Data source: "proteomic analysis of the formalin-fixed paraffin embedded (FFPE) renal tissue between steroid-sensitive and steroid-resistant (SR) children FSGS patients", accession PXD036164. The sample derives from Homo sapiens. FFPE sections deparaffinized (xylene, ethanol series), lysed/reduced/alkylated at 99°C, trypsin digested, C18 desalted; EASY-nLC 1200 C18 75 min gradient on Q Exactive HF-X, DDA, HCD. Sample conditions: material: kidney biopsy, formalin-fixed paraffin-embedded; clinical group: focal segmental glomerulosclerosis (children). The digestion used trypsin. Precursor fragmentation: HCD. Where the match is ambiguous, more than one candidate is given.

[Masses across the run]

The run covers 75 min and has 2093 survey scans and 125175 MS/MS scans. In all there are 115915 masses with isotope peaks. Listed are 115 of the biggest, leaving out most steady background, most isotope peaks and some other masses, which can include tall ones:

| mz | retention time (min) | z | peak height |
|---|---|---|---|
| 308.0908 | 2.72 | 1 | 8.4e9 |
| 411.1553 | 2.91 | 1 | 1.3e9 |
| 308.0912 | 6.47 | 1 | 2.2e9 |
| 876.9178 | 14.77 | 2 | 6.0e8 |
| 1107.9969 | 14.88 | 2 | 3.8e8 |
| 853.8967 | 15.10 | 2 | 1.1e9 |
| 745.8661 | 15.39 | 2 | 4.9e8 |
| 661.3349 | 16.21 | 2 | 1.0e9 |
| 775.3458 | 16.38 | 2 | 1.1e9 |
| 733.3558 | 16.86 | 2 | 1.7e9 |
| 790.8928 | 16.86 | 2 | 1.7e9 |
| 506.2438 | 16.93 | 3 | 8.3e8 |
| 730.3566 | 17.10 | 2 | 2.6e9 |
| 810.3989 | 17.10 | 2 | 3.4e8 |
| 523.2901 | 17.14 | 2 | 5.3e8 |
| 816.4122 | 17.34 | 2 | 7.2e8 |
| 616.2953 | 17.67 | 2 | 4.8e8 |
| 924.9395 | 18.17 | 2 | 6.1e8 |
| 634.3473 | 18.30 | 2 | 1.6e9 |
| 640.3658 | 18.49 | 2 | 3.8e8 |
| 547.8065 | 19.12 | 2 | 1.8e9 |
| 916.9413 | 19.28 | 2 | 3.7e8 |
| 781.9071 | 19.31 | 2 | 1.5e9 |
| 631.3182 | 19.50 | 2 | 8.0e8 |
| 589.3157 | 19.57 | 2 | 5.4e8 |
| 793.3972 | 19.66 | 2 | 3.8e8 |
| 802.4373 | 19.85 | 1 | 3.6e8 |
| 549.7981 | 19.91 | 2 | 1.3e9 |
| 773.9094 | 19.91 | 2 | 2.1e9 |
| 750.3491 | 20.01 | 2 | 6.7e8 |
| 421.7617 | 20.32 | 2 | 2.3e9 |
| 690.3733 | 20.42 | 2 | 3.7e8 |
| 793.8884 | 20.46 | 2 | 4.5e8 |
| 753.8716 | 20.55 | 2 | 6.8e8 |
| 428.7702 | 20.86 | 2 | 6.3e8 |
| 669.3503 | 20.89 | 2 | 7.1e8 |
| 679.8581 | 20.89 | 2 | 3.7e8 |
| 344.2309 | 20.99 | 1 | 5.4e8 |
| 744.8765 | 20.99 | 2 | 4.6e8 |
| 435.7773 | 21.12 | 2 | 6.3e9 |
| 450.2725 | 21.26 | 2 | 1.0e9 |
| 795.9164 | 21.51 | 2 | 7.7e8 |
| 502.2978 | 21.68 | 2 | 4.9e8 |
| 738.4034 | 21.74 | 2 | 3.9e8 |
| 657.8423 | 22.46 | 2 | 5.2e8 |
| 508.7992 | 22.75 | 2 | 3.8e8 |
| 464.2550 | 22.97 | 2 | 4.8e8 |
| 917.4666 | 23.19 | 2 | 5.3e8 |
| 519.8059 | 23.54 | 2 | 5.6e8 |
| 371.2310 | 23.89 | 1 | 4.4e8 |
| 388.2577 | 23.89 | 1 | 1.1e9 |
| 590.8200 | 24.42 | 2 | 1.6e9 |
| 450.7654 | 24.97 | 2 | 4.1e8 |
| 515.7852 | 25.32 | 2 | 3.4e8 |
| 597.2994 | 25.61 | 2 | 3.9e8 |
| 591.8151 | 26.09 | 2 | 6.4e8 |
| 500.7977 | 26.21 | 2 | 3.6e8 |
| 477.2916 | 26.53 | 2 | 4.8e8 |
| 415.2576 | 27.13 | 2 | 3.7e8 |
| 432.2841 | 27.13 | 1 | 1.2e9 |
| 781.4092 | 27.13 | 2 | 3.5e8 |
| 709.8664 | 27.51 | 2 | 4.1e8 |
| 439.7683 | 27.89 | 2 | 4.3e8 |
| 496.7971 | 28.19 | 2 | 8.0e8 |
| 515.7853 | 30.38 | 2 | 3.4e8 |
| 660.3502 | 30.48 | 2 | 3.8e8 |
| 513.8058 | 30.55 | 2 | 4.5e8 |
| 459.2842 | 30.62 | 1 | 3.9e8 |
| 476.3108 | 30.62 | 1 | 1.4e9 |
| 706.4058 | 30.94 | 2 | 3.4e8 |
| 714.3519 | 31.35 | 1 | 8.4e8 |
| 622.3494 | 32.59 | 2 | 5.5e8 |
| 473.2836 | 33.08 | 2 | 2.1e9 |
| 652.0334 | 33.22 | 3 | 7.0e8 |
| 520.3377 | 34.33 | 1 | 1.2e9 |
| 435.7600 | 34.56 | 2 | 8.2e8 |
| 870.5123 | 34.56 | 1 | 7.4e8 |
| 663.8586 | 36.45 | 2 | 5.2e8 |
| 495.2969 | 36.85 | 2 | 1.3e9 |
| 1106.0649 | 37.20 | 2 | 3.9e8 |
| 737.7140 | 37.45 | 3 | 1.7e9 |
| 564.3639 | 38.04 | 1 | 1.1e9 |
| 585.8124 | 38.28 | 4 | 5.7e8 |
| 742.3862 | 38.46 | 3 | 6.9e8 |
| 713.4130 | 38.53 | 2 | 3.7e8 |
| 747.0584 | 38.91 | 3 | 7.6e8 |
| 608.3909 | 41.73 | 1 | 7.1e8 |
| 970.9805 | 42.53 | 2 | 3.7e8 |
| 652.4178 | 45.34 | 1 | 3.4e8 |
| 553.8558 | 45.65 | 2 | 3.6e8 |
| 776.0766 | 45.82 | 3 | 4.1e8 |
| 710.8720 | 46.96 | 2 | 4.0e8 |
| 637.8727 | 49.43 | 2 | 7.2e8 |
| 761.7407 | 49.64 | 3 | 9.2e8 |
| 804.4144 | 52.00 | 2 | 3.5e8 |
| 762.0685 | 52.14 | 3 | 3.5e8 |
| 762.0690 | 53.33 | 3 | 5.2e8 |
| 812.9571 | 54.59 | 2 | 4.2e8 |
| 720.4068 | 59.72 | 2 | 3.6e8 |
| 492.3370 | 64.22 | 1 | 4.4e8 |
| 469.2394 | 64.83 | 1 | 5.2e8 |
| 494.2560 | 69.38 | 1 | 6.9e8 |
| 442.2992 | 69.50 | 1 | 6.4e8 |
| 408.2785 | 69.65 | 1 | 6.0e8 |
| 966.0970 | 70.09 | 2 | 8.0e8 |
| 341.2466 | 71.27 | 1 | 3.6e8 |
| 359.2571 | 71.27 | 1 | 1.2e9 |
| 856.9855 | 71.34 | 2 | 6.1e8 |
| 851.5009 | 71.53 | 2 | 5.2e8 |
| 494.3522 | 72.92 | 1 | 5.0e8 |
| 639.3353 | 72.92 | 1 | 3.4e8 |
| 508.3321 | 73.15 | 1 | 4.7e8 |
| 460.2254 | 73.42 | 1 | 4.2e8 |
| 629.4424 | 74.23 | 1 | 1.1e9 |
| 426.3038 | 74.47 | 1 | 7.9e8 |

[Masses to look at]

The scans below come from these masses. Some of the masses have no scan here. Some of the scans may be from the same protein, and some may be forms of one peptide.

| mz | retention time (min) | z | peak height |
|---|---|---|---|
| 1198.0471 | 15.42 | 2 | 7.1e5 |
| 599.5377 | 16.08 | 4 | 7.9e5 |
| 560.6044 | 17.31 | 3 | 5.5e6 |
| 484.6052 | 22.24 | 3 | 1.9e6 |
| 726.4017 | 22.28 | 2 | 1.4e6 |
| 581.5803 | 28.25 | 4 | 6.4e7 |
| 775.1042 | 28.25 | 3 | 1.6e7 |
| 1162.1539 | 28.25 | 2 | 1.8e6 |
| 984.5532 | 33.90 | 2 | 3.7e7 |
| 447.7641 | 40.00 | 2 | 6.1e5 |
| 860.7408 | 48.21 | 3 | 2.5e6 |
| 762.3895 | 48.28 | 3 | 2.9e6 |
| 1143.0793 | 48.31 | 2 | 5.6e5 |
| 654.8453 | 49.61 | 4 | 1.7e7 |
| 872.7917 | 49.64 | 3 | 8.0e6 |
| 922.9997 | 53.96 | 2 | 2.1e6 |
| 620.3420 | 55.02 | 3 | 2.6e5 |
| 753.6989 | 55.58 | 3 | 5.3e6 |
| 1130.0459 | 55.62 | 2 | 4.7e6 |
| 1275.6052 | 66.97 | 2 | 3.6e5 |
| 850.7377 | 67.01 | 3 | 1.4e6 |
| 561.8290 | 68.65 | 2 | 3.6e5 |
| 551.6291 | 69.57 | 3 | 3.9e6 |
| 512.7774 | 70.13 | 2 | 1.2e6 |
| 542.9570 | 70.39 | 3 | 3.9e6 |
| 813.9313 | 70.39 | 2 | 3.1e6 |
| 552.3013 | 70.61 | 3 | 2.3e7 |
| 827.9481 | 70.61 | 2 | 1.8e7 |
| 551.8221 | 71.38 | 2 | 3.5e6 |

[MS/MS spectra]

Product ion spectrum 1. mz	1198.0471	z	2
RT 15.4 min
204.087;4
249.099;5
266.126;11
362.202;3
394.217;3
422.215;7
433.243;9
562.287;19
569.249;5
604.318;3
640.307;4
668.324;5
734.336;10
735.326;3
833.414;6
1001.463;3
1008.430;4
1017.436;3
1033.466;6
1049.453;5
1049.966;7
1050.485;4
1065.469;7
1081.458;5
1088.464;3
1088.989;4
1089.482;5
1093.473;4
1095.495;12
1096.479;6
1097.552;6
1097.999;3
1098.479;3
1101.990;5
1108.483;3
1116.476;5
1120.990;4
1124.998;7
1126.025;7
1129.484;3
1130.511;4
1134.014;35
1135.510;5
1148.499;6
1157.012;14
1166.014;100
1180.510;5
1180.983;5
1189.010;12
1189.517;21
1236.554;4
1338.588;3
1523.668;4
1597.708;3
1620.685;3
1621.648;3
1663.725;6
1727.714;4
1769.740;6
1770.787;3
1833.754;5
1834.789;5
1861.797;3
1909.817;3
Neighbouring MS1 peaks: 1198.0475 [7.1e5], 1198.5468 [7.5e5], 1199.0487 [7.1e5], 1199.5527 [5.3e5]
Peak identities:
249.099  b2-NH3
266.126  b2
362.202  y3
422.215  b4
433.243  y4
562.287  y5
569.249  b5
604.318  b6-CH4SO
668.324  b6
734.336  y7
833.414  y8
1008.430  b19-H2O 2+
1017.436  b19 2+
1065.469  y20 2+
1081.458  b20 2+
1116.476  b21-NH3 2+
1120.990  y21-NH3 2+
1124.998  b21 2+
1129.484  y21 2+
1180.510  b11-NH3
1189.010  prec-H2O 2+
1189.517  prec-NH3 2+
1833.754  b17
Sequence: HQGVM[Oxidation]VGMGQK[Formyl]DSYVGDEAQSK (prob. 0.30) / HQGVM[Oxidation]VGMGQKDS[Formyl]YVGDEAQSK (prob. 0.10)
Protein: Actin, cytoplasmic 1 (ACTB, P60709) (or a close relative), if the peptide is right

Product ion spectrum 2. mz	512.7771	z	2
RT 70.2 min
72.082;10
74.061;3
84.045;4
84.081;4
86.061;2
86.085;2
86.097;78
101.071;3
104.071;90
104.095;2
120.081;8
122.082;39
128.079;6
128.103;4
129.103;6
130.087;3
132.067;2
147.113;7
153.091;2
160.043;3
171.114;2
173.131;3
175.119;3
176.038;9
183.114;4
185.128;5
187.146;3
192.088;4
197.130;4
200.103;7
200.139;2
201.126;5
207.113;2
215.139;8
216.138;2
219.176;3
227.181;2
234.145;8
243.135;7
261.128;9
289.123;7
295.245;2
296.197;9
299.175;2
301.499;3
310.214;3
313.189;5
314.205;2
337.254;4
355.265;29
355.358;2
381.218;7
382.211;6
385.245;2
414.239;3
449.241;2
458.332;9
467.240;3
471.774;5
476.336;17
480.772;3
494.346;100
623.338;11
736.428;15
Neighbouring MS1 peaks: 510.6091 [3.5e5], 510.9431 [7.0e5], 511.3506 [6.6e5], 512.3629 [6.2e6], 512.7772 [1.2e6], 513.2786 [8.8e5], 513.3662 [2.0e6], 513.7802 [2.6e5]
Peak identities:
84.045  immonium E-H2O
84.081  immonium K-NH3
86.097  immonium L/I
120.081  immonium F
129.103  y1-H2O
130.087  y1-NH3
147.113  y1
176.038  b1
216.138  y2-H2O
234.145  y2
261.128  a2
289.123  b2
381.218  y3
480.772  prec-CH4SO 2+
623.338  y5
736.428  y6
Sequence: [Formyl]-M[Oxidation]ILELFSK (prob. 0.75)
Protein: Glutathione S-transferase omega-1 (GSTO1, P78417), if the peptide is right

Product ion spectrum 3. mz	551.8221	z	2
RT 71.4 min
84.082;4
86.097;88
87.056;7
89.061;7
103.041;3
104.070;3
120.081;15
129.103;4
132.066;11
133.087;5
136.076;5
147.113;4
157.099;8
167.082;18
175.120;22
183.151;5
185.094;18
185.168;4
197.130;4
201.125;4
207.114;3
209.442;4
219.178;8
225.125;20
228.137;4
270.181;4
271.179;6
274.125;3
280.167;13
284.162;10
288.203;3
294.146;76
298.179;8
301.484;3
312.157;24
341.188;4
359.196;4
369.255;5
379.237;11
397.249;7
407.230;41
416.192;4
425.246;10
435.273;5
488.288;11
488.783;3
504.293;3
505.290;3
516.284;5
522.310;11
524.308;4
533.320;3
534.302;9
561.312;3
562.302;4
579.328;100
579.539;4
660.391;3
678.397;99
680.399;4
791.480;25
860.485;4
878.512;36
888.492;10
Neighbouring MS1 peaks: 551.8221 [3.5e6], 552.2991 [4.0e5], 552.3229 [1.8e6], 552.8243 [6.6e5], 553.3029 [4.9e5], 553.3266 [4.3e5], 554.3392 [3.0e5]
Peak identities:
86.097  immonium L/I
120.081  immonium F
129.103  int. VG-CO
157.099  int. VG
167.082  int. PS-H2O
175.120  y1
185.094  int. PS
197.130  a2
201.125  int. SL
207.114  b2-H2O
225.125  b2
270.181  int. LVG
271.179  y2-NH3
280.167  int. PSL-H2O
284.162  a3
288.203  y2
294.146  b3-H2O
298.179  int. PSL
312.157  b3
397.249  a4
407.230  b4-H2O
425.246  b4
435.273  y3
488.288  y9 2+
504.293  y4-H2O
522.310  y4
524.308  b5
561.312  y5-H2O
562.302  y5-NH3
579.328  y5
660.391  y6-H2O
678.397  y6
791.480  y7
878.512  y8
Sequence: [Formyl]-VPSLVGSFIR (prob. 0.90)
Protein: Glutathione S-transferase omega-1 (GSTO1, P78417)

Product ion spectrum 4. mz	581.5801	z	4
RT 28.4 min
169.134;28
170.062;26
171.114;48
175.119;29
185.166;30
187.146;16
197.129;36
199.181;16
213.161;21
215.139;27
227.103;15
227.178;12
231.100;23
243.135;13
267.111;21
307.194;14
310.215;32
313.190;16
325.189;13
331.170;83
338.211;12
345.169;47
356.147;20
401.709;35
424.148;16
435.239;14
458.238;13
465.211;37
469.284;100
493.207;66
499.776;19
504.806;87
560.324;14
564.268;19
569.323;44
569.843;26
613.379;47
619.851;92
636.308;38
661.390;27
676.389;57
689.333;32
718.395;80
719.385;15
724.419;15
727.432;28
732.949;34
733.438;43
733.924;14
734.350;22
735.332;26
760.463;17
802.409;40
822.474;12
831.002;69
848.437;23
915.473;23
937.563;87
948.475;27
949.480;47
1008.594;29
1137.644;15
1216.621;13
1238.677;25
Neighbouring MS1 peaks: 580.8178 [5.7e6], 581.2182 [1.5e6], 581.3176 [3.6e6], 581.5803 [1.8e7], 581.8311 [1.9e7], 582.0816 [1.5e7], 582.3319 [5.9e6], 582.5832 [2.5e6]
Peak identities:
169.134  int. PV-CO
171.114  b2
175.119  y1
185.166  int. VL-CO
187.146  int. LT-CO
197.129  int. PV
199.181  int. LL-CO
213.161  int. VL
215.139  int. LT
227.103  int. PE
227.178  int. LL
231.100  int. TE
267.111  int. EH
307.194  y5 2+
310.215  int. PVL
313.190  y8 3+
325.189  int. PLN
356.147  int. PEE
469.284  y8 2+
493.207  int. PEEH
504.806  y9 2+
560.324  y10-H2O 2+
569.323  y10 2+
613.379  y5
619.851  y11 2+
676.389  y12 2+
718.395  y19 3+
724.419  y13-NH3 2+
727.432  y6
822.474  y15-NH3 2+
831.002  y15 2+
937.563  y8
1008.594  y9
1137.644  y10
1238.677  y11
Sequence: VAPEEHPVLLTEAPLNPK[Dimethyl]ANR (prob. 0.85)
Protein: Actin, cytoplasmic 1 (ACTB, P60709) (or a close relative)

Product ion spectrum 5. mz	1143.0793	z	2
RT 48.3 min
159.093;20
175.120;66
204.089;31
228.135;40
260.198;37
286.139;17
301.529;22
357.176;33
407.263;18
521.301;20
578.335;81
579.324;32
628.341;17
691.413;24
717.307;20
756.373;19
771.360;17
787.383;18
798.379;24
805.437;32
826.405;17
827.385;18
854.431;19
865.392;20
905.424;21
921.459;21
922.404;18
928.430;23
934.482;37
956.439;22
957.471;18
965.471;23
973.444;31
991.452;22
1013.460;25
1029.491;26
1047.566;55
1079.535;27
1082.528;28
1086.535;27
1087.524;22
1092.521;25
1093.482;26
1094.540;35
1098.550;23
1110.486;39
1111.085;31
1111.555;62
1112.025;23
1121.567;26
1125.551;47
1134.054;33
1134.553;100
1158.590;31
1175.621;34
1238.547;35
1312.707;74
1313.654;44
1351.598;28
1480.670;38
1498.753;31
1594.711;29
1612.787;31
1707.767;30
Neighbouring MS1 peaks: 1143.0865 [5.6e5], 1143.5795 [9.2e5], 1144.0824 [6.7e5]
Peak identities:
159.093  immonium W
228.135  b2
260.198  y2
357.176  b3
407.263  y3
521.301  y4
578.335  y5
579.324  y10-H2O 2+
691.413  y6
805.437  y7
921.459  y15 2+
934.482  y8
973.444  b8
1013.460  b17 2+
1029.491  y17 2+
1047.566  y9
1086.535  y18 2+
1093.482  b9-NH3
1110.486  b9
1134.054  prec-H2O 2+
1134.553  prec-NH3 2+
1158.590  y10-NH3
1175.621  y10
1238.547  b10
1312.707  y11
1480.670  b12
1498.753  y12
1594.711  b13
1612.787  y13
1707.767  b14
Sequence: INESTQNWHQLENIGNFIK (prob. 0.99)
Protein: Calponin-1 (CNN1, P51911)

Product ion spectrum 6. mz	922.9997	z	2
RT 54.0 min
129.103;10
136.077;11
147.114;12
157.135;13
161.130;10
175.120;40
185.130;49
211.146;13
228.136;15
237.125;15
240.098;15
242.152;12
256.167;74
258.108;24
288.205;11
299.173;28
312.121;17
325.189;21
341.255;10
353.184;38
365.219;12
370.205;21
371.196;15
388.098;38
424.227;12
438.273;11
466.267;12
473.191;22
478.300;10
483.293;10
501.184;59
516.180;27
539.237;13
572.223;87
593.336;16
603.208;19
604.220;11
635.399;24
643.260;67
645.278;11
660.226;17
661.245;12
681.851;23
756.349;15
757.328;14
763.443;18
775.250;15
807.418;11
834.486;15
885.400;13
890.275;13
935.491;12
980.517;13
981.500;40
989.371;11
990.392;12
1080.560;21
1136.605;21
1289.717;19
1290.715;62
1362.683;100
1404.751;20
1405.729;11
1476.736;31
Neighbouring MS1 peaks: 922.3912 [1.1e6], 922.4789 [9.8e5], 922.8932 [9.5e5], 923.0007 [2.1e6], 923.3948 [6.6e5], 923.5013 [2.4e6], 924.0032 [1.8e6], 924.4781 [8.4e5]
Peak identities:
129.103  y1-H2O
147.114  y1
157.135  a2
185.130  b2
242.152  int. AGL
256.167  b3
299.173  int. ALN
325.189  int. LNP
365.219  y3
466.267  b5-NH3
478.300  y4
483.293  b5
593.336  y5
681.851  y13 2+
763.443  y7
834.486  y8
1136.605  y11
1362.683  y13
1476.736  y14
Sequence: LAALNPESNTAGLDIFAK (prob. 0.99)
Protein: Chloride intracellular channel protein 1 (CLIC1, O00299)

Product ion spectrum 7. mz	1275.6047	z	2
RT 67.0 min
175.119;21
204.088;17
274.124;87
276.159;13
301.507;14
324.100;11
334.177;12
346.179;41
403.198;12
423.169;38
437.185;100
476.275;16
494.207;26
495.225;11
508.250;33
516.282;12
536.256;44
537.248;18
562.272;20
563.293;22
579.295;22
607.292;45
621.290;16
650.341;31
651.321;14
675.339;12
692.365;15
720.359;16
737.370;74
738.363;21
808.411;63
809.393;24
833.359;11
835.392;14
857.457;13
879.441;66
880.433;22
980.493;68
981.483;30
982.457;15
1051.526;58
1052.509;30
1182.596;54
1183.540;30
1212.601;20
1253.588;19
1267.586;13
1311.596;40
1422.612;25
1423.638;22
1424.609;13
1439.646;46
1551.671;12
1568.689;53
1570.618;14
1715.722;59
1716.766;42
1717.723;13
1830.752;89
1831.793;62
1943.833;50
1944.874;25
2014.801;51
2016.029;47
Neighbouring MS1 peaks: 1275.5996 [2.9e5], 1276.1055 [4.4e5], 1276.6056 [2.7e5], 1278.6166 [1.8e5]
Peak identities:
274.124  b2
276.159  y2
324.100  int. C[Carbamidomethyl]Y
334.177  int. YVA
423.169  int. C[Carbamidomethyl]YV
437.185  b3
476.275  y4
494.207  int. C[Carbamidomethyl]YVA
536.256  b4
563.293  y5
579.295  a5
607.292  b5
650.341  y6
737.370  y7
808.411  y8
835.392  b7
879.441  y9
980.493  y10
982.457  b8
1051.526  y11
1311.596  y13
1439.646  y14
1551.671  y15-NH3
1568.689  y15
Sequence: LC[Carbamidomethyl]YVALDFEQEMATAASSSSLEK (prob. 0.99)
Protein: Actin, cytoplasmic 1 (ACTB, P60709) (or a close relative)

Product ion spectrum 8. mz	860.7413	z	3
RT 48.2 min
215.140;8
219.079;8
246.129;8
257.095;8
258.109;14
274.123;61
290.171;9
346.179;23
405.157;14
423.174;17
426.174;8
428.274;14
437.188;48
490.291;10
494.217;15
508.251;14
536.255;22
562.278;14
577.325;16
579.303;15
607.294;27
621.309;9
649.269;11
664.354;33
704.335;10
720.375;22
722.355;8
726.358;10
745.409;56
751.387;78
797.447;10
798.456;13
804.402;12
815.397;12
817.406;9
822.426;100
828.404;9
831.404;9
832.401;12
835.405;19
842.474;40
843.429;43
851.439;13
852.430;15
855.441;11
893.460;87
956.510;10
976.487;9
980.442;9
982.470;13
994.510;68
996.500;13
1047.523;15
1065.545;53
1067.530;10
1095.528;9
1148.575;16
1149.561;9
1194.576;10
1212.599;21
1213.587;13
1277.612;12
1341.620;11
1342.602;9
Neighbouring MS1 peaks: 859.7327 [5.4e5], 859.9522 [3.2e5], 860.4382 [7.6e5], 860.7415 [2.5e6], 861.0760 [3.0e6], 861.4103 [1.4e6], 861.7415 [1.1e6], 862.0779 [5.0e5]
Relative to scan 7, this peptide measures about 30.01 Da heavier. Recurring here: scan 7's b2, b3, b4, b5, b7 and b8. Moved by the same mass: scan 7's y13 to 1341.620.
Peak identities:
219.079  int. M[Oxidation]A
246.129  a2
258.109  int. EQ
274.123  b2
290.171  y2
423.174  int. C[Carbamidomethyl]YV
437.188  b3
490.291  y4
536.255  b4
577.325  y5
607.294  b5
664.354  y6
720.375  b6
751.387  y7
822.426  y8
835.405  b7
893.460  y9
982.470  b8
994.510  y10
1065.545  y11
1194.576  y12-H2O
1341.620  y13
Sequence: LC[Carbamidomethyl]YVALDFEQEM[Oxidation]ATAASSSSLE[Methyl]K (prob. 0.70) / LC[Carbamidomethyl]YVALDFEQEM[Oxidation]ATAASSSSLEK[Methyl] (prob. 0.20)
Protein: Actin, cytoplasmic 1 (ACTB, P60709) (or a close relative)

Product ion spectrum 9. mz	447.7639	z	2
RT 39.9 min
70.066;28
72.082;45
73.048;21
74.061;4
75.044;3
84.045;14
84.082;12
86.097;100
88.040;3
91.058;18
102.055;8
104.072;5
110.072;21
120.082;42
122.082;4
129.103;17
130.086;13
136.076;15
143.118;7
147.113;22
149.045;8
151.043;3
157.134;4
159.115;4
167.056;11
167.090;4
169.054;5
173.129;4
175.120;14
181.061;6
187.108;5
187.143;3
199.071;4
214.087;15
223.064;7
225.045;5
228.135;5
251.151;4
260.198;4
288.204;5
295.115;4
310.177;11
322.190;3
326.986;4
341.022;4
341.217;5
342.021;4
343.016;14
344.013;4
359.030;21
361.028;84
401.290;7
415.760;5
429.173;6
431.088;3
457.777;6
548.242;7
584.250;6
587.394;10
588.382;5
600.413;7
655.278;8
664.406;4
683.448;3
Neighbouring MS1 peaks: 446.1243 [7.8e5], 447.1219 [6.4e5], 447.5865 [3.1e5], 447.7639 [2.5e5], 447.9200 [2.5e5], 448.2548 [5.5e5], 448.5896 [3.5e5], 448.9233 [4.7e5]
Peak identities:
84.082  immonium K-NH3
86.097  immonium L/I
120.082  immonium F
129.103  y1-H2O
130.086  y1-NH3
147.113  y1
260.198  y2
295.115  b2
341.217  int. INL
415.760  prec-CH4SO 2+
600.413  y5
683.448  y6-CH4SO
Sequence: FM[Oxidation]INLLK (prob. 0.90)
Protein: Protein VAC14 homolog (VAC14, Q08AM6)

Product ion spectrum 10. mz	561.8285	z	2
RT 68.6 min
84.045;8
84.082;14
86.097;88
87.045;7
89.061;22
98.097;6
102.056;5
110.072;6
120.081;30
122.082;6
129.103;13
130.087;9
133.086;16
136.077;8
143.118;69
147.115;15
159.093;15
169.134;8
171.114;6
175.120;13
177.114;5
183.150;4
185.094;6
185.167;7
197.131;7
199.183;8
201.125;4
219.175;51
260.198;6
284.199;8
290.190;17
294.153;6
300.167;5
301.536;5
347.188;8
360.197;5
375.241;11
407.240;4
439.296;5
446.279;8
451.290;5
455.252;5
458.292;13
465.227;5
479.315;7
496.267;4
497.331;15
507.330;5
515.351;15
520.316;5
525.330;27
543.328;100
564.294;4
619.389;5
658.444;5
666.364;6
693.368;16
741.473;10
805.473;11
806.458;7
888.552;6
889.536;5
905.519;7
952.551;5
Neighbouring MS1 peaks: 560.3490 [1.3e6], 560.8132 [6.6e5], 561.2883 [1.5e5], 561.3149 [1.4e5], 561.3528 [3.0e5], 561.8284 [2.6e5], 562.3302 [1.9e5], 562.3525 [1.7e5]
Peak identities:
84.082  immonium K-NH3
86.097  immonium L/I
120.081  immonium F
129.103  y1-H2O
130.087  y1-NH3
143.118  a1
147.115  y1
159.093  immonium W
171.114  b1
260.198  y2
290.190  a2
300.167  b2-H2O
360.197  int. M[Oxidation]VL
446.279  y3
465.227  b3
564.294  b4
658.444  y5
741.473  y6-CH4SO
805.473  y6
952.551  y7
Sequence: [Carbamidomethyl]-LFM[Oxidation]VLWLK (prob. 0.75)
Protein: Chloride intracellular channel protein 1 (CLIC1, O00299), if the peptide is right

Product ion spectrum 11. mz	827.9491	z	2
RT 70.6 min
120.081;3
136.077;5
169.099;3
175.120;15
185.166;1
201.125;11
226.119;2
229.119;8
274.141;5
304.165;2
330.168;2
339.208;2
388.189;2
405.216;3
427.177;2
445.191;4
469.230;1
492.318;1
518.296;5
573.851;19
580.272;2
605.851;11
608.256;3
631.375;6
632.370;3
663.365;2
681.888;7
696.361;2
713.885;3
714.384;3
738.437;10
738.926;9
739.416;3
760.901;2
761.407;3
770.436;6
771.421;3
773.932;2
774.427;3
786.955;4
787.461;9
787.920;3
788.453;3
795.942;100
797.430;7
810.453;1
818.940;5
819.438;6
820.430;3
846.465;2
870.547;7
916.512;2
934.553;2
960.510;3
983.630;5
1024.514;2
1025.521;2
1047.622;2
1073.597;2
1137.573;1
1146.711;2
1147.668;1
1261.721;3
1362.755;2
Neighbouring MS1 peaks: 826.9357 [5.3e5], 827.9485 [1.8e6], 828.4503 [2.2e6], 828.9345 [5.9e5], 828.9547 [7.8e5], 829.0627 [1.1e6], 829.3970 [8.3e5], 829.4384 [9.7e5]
Peak identities:
136.077  immonium Y
175.120  y1
201.125  a2
229.119  b2
304.165  y2
330.168  b3
388.189  y3-NH3
405.216  y3
427.177  b4-H2O
445.191  b4
518.296  y4
573.851  y9-CH4SO 2+
605.851  y9 2+
608.256  b5
631.375  y5
663.365  y10 2+
681.888  y11-CH4SO 2+
713.885  y11 2+
714.384  y11 2+ iso1
761.407  y12-H2O 2+
770.436  y12 2+
795.942  prec-CH4SO 2+
818.940  prec-H2O 2+
819.438  prec-NH3 2+
870.547  y7-CH4SO
916.512  y7-H2O
934.553  y7
960.510  b8-CH4SO
983.630  y8-CH4SO
1024.514  b8
1025.521  b8 iso1
1047.622  y8
1073.597  b9-CH4SO
1137.573  b9
1261.721  y10-CH4SO
Sequence: DLTDYLM[Oxidation]K[Dimethyl]ILTER (prob. 0.90)
Protein: Actin, cytoplasmic 1 (ACTB, P60709) (or a close relative)

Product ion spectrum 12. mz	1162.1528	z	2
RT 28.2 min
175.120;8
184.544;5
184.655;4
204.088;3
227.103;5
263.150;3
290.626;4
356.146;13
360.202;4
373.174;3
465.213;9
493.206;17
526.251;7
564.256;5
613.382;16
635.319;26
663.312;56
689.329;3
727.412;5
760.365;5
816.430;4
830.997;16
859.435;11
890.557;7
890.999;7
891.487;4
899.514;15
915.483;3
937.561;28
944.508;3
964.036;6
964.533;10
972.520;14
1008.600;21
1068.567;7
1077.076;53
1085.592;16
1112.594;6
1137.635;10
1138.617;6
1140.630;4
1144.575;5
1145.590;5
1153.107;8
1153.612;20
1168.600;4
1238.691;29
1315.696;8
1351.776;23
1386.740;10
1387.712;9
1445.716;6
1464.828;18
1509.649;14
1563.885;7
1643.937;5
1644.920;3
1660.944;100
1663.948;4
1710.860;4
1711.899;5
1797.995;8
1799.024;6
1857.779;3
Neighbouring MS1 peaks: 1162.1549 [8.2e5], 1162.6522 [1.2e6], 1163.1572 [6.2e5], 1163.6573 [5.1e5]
Same neutral mass as scan 4, at another charge and at about the same time. Recurring here: scan 4's y1, y5, y8, y9, y10, y11 and y15 2+.
Peak identities:
175.120  y1
227.103  int. PE
356.146  int. PEE
360.202  y3
493.206  int. PEEH
526.251  b5
613.382  y5
635.319  a6
663.312  b6
689.329  int. PEEHPV
727.412  y6
760.365  b7
830.997  y15 2+
859.435  b8
890.999  y16-NH3 2+
899.514  y16 2+
937.561  y8
964.036  y17 2+
964.533  y17 2+ iso1
972.520  b9
1008.600  y9
1068.567  y19-NH3 2+
1077.076  y19 2+
1085.592  b10
1112.594  y20 2+
1137.635  y10
1153.612  prec-NH3 2+
1238.691  y11
1315.696  b12
1351.776  y12
1386.740  b13
1643.937  y15-NH3
Sequence: VAPEEHPVLLTEAPLNPK[Dimethyl]ANR (prob. 0.85)
Protein: Actin, cytoplasmic 1 (ACTB, P60709) (or a close relative)

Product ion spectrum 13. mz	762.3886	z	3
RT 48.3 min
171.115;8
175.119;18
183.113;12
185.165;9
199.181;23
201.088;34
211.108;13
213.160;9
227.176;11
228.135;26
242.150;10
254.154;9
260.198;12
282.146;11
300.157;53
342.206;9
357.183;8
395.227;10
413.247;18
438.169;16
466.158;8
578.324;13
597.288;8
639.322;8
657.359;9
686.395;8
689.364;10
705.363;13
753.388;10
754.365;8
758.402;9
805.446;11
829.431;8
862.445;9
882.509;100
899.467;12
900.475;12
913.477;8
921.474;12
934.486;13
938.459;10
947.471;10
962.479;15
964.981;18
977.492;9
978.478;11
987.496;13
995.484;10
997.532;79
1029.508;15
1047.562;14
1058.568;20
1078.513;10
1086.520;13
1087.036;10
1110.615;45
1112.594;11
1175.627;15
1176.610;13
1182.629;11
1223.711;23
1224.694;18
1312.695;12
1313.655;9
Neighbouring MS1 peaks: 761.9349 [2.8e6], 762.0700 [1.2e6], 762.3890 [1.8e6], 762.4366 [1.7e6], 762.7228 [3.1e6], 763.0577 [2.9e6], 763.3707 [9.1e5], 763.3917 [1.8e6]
The same neutral mass as scan 5, in a different charge state and at about the same time. The peaks in common include scan 5's y5, y7, y8, y10, y11, y15 2+, y17 2+ and y18 2+.
Peak identities:
211.108  b2-NH3
228.135  b2
260.198  y2
357.183  b3
578.324  y5
805.446  y7
862.445  y14-NH3 2+
921.474  y15 2+
934.486  y8
964.981  y16 2+
1029.508  y17 2+
1086.520  y18 2+
1175.627  y10
1312.695  y11
Sequence: INESTQNWHQLENIGNFIK (prob. 0.99)
Protein: Calponin-1 (CNN1, P51911)

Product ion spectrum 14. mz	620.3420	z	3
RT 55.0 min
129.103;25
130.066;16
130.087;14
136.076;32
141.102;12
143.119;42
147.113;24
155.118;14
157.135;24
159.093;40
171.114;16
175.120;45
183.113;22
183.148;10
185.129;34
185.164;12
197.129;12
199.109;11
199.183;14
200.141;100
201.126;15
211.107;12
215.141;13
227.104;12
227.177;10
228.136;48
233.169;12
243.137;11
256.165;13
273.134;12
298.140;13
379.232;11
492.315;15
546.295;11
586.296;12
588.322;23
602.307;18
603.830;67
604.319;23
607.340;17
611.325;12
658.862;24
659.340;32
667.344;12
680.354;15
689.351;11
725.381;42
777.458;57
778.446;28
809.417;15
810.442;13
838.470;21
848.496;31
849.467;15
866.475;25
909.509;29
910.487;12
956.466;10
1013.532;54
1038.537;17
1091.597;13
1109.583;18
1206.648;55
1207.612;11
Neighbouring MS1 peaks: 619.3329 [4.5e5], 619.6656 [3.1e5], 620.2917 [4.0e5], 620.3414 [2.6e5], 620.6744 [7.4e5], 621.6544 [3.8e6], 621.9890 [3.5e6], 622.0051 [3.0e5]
Peak identities: no assignments
Sequence: unidentified

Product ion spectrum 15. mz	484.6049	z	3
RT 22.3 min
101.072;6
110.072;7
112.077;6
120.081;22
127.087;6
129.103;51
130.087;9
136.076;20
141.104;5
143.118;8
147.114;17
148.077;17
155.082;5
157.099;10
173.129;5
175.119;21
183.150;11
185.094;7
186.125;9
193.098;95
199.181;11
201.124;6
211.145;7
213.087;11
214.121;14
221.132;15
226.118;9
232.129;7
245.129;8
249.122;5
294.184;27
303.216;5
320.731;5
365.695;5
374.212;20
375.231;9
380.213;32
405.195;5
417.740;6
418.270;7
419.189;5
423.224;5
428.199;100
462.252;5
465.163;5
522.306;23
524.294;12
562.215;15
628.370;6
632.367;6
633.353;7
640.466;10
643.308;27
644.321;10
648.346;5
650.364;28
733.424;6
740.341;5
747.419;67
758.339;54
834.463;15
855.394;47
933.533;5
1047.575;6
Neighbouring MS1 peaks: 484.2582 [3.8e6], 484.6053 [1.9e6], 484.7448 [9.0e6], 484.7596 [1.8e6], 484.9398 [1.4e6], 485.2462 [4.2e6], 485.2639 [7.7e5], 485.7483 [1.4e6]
Peak identities:
120.081  immonium F
129.103  a2
157.099  b2
175.119  y1
417.740  y7 2+
418.270  y3
524.294  y9 2+
632.367  y5
648.346  y11 2+
733.424  y6
834.463  y7
933.533  y8
1047.575  y9
Sequence: GVTFNVTTVDTK[Methyl]R (prob. 0.55) / GVTFNVTTVD[Methyl]TKR (prob. 0.10)
Protein: Chloride intracellular channel protein 1 (CLIC1, O00299), if the peptide is right

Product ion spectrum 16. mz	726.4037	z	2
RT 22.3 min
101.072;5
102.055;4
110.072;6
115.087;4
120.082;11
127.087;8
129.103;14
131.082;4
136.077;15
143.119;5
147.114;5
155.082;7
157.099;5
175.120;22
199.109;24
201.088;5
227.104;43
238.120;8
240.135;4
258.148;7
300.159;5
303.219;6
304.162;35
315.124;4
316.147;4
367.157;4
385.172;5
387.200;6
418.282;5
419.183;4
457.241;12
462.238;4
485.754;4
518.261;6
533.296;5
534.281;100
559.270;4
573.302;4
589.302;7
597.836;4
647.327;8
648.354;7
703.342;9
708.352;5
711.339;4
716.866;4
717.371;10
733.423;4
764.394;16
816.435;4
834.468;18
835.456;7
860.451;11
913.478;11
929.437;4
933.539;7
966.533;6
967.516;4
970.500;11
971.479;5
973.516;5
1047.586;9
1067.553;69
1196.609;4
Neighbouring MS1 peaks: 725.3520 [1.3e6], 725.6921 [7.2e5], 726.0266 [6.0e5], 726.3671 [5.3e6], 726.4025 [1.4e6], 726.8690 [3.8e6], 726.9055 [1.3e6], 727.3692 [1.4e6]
Peak identities: no assignments
Sequence: unknown

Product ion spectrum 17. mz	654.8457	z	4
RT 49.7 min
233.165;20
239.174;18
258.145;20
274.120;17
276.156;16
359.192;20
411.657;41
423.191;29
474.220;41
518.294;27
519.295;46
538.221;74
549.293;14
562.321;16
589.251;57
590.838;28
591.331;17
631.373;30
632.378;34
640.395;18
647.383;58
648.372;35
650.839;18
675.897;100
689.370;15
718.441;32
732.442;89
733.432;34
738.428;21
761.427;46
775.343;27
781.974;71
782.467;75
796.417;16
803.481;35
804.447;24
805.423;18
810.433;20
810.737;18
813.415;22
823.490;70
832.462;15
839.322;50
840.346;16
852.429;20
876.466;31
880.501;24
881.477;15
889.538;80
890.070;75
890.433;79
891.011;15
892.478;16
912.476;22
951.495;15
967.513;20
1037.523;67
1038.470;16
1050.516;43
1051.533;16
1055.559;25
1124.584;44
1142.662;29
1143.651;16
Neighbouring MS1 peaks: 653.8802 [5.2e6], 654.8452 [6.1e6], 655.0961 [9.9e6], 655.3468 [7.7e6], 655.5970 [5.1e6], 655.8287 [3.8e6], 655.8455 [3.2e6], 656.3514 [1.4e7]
Peak identities:
258.145  y2-H2O
276.156  y2
359.192  y3-CH4SO
411.657  y6-NH3 2+
423.191  y3
474.220  y4-CH4SO
538.221  y4
589.251  y5-CH4SO
647.383  b11 2+
675.897  b12 2+
732.442  b13 2+
781.974  b14 2+
823.490  b15-H2O 2+
839.322  y6
880.501  b16-H2O 2+
Sequence: GILTLK[Dimethyl]YPIEHGIVTNWDDM[Oxidation]EK (prob. 0.35)
Protein: Actin, cytoplasmic 1 (ACTB, P60709) (or a close relative), if the peptide is right

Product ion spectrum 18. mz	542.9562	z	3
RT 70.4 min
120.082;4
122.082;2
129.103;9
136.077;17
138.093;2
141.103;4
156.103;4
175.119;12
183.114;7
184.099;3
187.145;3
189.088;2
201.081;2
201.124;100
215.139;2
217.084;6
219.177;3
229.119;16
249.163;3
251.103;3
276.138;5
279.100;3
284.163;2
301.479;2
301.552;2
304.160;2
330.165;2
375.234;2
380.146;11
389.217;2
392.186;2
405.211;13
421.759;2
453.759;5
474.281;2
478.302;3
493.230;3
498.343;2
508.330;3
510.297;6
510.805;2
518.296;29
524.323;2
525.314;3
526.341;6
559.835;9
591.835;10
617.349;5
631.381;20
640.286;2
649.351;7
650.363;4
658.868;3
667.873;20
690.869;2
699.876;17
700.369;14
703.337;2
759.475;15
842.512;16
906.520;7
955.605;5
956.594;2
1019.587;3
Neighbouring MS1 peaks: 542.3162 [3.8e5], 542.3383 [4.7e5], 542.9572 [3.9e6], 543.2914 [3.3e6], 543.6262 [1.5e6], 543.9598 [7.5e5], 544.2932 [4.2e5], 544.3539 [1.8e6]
Relative to scan 11, this peptide measures about 28.04 Da lighter. The peaks in common include that scan's b2, b3, y1, y2, y3, y4 and y5. Moved by the same mass, divided by the ion's charge: scan 11's y7 to 906.520, y8 to 1019.587, y9 2+ to 591.835, y10 2+ to 649.351, y11 2+ to 699.876.
Peak identities:
136.077  immonium Y
175.119  y1
187.145  int. LT-CO
189.088  int. TD-CO
201.124  a2
215.139  int. LT
217.084  int. TD
229.119  b2
251.103  int. DY-CO
276.138  int. M[Oxidation]K
279.100  int. DY
304.160  y2
330.165  b3
380.146  int. TDY
405.211  y3
421.759  y7-CH4SO 2+
453.759  y7 2+
478.302  y8-CH4SO 2+
493.230  int. LTDY
510.297  y8 2+
518.296  y4
559.835  y9-CH4SO 2+
591.835  y9 2+
617.349  y10-CH4SO 2+
631.381  y5
649.351  y10 2+
667.873  y11-CH4SO 2+
690.869  y11-H2O 2+
699.876  y11 2+
703.337  b6-H2O
759.475  y6
842.512  y7-CH4SO
906.520  y7
1019.587  y8
Sequence: DLTDYLM[Oxidation]KILTER (prob. 0.99)
Protein: Actin, cytoplasmic 1 (ACTB, P60709) (or a close relative)

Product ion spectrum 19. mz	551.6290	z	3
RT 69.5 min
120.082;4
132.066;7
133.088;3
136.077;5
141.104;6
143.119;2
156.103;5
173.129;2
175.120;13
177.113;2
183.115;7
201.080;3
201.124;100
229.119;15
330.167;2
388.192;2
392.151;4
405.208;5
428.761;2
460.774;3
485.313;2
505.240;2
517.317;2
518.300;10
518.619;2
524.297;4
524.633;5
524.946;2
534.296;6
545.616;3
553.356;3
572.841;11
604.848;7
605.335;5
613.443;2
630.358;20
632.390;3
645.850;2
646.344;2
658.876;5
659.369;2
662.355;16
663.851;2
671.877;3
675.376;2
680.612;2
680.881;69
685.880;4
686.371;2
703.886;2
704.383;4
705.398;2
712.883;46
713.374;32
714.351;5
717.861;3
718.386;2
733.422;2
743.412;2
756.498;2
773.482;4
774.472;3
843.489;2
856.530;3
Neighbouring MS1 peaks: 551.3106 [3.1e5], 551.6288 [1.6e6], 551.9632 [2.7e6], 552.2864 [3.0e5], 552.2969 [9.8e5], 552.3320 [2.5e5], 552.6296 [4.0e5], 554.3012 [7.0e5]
Peak identities: no assignments
Sequence: not identified

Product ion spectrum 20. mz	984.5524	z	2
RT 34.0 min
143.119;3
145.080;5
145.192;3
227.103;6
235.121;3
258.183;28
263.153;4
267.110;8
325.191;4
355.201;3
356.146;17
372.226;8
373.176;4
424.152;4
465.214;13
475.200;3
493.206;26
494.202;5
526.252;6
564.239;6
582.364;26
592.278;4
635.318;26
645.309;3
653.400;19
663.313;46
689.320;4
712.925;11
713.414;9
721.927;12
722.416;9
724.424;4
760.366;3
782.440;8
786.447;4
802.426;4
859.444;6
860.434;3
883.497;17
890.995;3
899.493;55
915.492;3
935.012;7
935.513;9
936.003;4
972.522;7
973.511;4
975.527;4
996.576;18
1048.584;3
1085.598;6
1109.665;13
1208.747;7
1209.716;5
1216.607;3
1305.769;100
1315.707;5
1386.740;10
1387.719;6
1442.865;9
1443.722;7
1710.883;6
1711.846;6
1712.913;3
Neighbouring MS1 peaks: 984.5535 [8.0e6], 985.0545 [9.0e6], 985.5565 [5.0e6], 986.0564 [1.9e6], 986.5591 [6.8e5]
Peak identities: no assignments
Sequence: not identified

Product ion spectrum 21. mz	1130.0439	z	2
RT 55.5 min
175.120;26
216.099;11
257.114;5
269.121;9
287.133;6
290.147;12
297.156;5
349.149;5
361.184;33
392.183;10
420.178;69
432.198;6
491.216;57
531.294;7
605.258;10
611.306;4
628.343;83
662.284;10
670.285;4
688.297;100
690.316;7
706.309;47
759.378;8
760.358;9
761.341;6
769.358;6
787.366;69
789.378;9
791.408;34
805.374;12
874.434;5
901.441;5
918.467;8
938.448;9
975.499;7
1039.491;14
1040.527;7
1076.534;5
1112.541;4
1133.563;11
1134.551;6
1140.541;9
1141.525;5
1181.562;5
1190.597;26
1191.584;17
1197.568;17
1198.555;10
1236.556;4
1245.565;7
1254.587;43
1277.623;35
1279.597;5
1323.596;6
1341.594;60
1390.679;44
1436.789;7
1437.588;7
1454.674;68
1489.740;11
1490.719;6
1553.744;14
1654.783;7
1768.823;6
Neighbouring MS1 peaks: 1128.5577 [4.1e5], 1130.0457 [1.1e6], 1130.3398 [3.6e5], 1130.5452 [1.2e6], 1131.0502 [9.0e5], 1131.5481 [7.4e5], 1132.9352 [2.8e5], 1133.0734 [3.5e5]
Peak identities:
175.120  y1
216.099  int. NT
257.114  b2
290.147  y2
349.149  int. YAN
361.184  y3
392.183  a3
420.178  b3
491.216  b4
531.294  y5
605.258  b5
628.343  y6
688.297  b6-H2O
706.309  b6
787.366  b7-H2O
791.408  y7
805.374  b7
901.441  b8-NH3
918.467  b8
938.448  y8
975.499  y9-CH4SO
1039.491  y9
1076.534  y10-CH4SO
1133.563  y11-CH4SO
1140.541  y10
1197.568  y11
1236.556  y12-H2O
1254.587  y12
1277.623  y13-CH4SO
1323.596  y13-H2O
1341.594  y13
1553.744  y15
Sequence: [Formyl]-DLYANTVLSGGTTM[Oxidation]YPGIADR (prob. 0.90)
Protein: Actin, cytoplasmic 1 (ACTB, P60709) (or a close relative)

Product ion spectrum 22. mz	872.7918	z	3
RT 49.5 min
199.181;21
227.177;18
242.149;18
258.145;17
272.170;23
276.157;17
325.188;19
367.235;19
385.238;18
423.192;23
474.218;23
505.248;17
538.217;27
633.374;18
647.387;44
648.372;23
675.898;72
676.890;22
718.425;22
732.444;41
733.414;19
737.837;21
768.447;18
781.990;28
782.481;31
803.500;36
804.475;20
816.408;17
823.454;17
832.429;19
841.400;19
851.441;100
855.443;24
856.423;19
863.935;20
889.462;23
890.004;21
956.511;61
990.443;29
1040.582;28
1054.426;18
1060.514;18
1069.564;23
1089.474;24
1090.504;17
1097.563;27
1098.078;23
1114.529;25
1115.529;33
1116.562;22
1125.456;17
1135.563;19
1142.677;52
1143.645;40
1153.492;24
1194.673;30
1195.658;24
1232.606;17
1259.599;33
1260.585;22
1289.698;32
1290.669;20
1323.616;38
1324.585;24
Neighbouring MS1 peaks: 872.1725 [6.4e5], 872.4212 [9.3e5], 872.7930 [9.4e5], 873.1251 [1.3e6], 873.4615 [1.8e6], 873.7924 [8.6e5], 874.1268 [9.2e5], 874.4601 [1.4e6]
Peak identities: no assignments
Sequence: unidentified

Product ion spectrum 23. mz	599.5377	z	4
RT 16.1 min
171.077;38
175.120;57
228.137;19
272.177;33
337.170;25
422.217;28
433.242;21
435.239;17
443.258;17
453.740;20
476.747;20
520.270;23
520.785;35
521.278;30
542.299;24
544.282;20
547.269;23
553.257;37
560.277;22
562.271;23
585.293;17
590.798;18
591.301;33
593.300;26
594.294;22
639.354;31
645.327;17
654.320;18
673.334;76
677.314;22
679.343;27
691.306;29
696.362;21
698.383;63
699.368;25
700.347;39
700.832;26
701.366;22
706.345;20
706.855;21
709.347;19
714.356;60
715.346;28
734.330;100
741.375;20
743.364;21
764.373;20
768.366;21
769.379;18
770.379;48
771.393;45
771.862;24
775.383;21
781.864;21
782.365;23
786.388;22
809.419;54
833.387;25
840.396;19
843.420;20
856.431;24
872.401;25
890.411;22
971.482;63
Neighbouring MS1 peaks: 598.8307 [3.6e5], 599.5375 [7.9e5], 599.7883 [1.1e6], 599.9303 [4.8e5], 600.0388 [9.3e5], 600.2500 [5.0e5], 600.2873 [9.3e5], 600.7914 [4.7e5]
Peak identities:
422.217  b4
433.242  y4
544.282  y5-H2O
553.257  b5
677.314  y6
709.347  b7
734.330  y7
770.379  y14 2+
781.864  b14 2+
782.365  b14 2+ iso1
840.396  y16-CH4SO 2+
872.401  y16 2+
Sequence: HQGVMVGM[Oxidation]GQK[Dimethyl]DSYVGDEAQSK (prob. 0.35)
Protein: Actin, cytoplasmic 1 (ACTB, P60709) (or a close relative), if the peptide is right

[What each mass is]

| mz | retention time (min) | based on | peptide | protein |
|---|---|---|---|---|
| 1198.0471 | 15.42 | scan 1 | HQGVM[Oxidation]VGMGQK[Formyl]DSYVGDEAQSK (only a guess) | ACTB (or a close relative), if the peptide is right |
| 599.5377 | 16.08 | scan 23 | HQGVMVGM[Oxidation]GQK[Dimethyl]DSYVGDEAQSK (only a guess) | ACTB (or a close relative), if the peptide is right |
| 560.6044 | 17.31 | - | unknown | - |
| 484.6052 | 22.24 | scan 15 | GVTFNVTTVDTK[Methyl]R (uncertain) | CLIC1, if the peptide is right |
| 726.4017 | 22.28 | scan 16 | unknown | - |
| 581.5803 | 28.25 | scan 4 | VAPEEHPVLLTEAPLNPK[Dimethyl]ANR | ACTB (or a close relative) |
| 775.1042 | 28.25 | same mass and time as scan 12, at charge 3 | VAPEEHPVLLTEAPLNPK[Dimethyl]ANR | ACTB (or a close relative) |
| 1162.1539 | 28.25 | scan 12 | VAPEEHPVLLTEAPLNPK[Dimethyl]ANR | ACTB (or a close relative) |
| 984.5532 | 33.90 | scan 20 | unknown | - |
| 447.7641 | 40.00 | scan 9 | FM[Oxidation]INLLK | VAC14 |
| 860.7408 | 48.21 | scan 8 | LC[Carbamidomethyl]YVALDFEQEM[Oxidation]ATAASSSSLE[Methyl]K (site uncertain) | ACTB (or a close relative) |
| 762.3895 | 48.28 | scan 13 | INESTQNWHQLENIGNFIK | CNN1 |
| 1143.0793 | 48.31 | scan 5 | INESTQNWHQLENIGNFIK | CNN1 |
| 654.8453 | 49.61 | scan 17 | GILTLK[Dimethyl]YPIEHGIVTNWDDM[Oxidation]EK (only a guess) | ACTB (or a close relative), if the peptide is right |
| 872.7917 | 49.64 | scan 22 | unknown | - |
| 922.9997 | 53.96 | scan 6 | LAALNPESNTAGLDIFAK | CLIC1 |
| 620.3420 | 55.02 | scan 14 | unknown | - |
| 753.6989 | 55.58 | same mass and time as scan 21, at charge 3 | [Formyl]-DLYANTVLSGGTTM[Oxidation]YPGIADR | ACTB (or a close relative) |
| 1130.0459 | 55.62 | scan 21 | [Formyl]-DLYANTVLSGGTTM[Oxidation]YPGIADR | ACTB (or a close relative) |
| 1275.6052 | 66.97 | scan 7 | LC[Carbamidomethyl]YVALDFEQEMATAASSSSLEK | ACTB (or a close relative) |
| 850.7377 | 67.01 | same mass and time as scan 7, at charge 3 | LC[Carbamidomethyl]YVALDFEQEMATAASSSSLEK | ACTB (or a close relative) |
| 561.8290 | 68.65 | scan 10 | [Carbamidomethyl]-LFM[Oxidation]VLWLK (uncertain) | CLIC1, if the peptide is right |
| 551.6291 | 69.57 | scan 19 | unknown | - |
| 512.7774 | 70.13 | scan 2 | [Formyl]-M[Oxidation]ILELFSK (uncertain) | GSTO1, if the peptide is right |
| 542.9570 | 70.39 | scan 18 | DLTDYLM[Oxidation]KILTER | ACTB (or a close relative) |
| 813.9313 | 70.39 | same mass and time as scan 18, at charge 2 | DLTDYLM[Oxidation]KILTER | ACTB (or a close relative) |
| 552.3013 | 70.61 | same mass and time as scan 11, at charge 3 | DLTDYLM[Oxidation]K[Dimethyl]ILTER | ACTB (or a close relative) |
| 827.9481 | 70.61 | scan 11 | DLTDYLM[Oxidation]K[Dimethyl]ILTER | ACTB (or a close relative) |
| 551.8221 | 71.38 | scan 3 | [Formyl]-VPSLVGSFIR | GSTO1 |

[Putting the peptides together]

- Scans 4, 7, 8, 11, 12, 18 and 21: 4 peptides of Actin, cytoplasmic 1 (ACTB, P60709). These scans cover residues 96-116, 184-196, 216-238 and 292-312 of its 375 residues. Each could also come from a close relative. Scans 1, 17 and 23 may belong here too.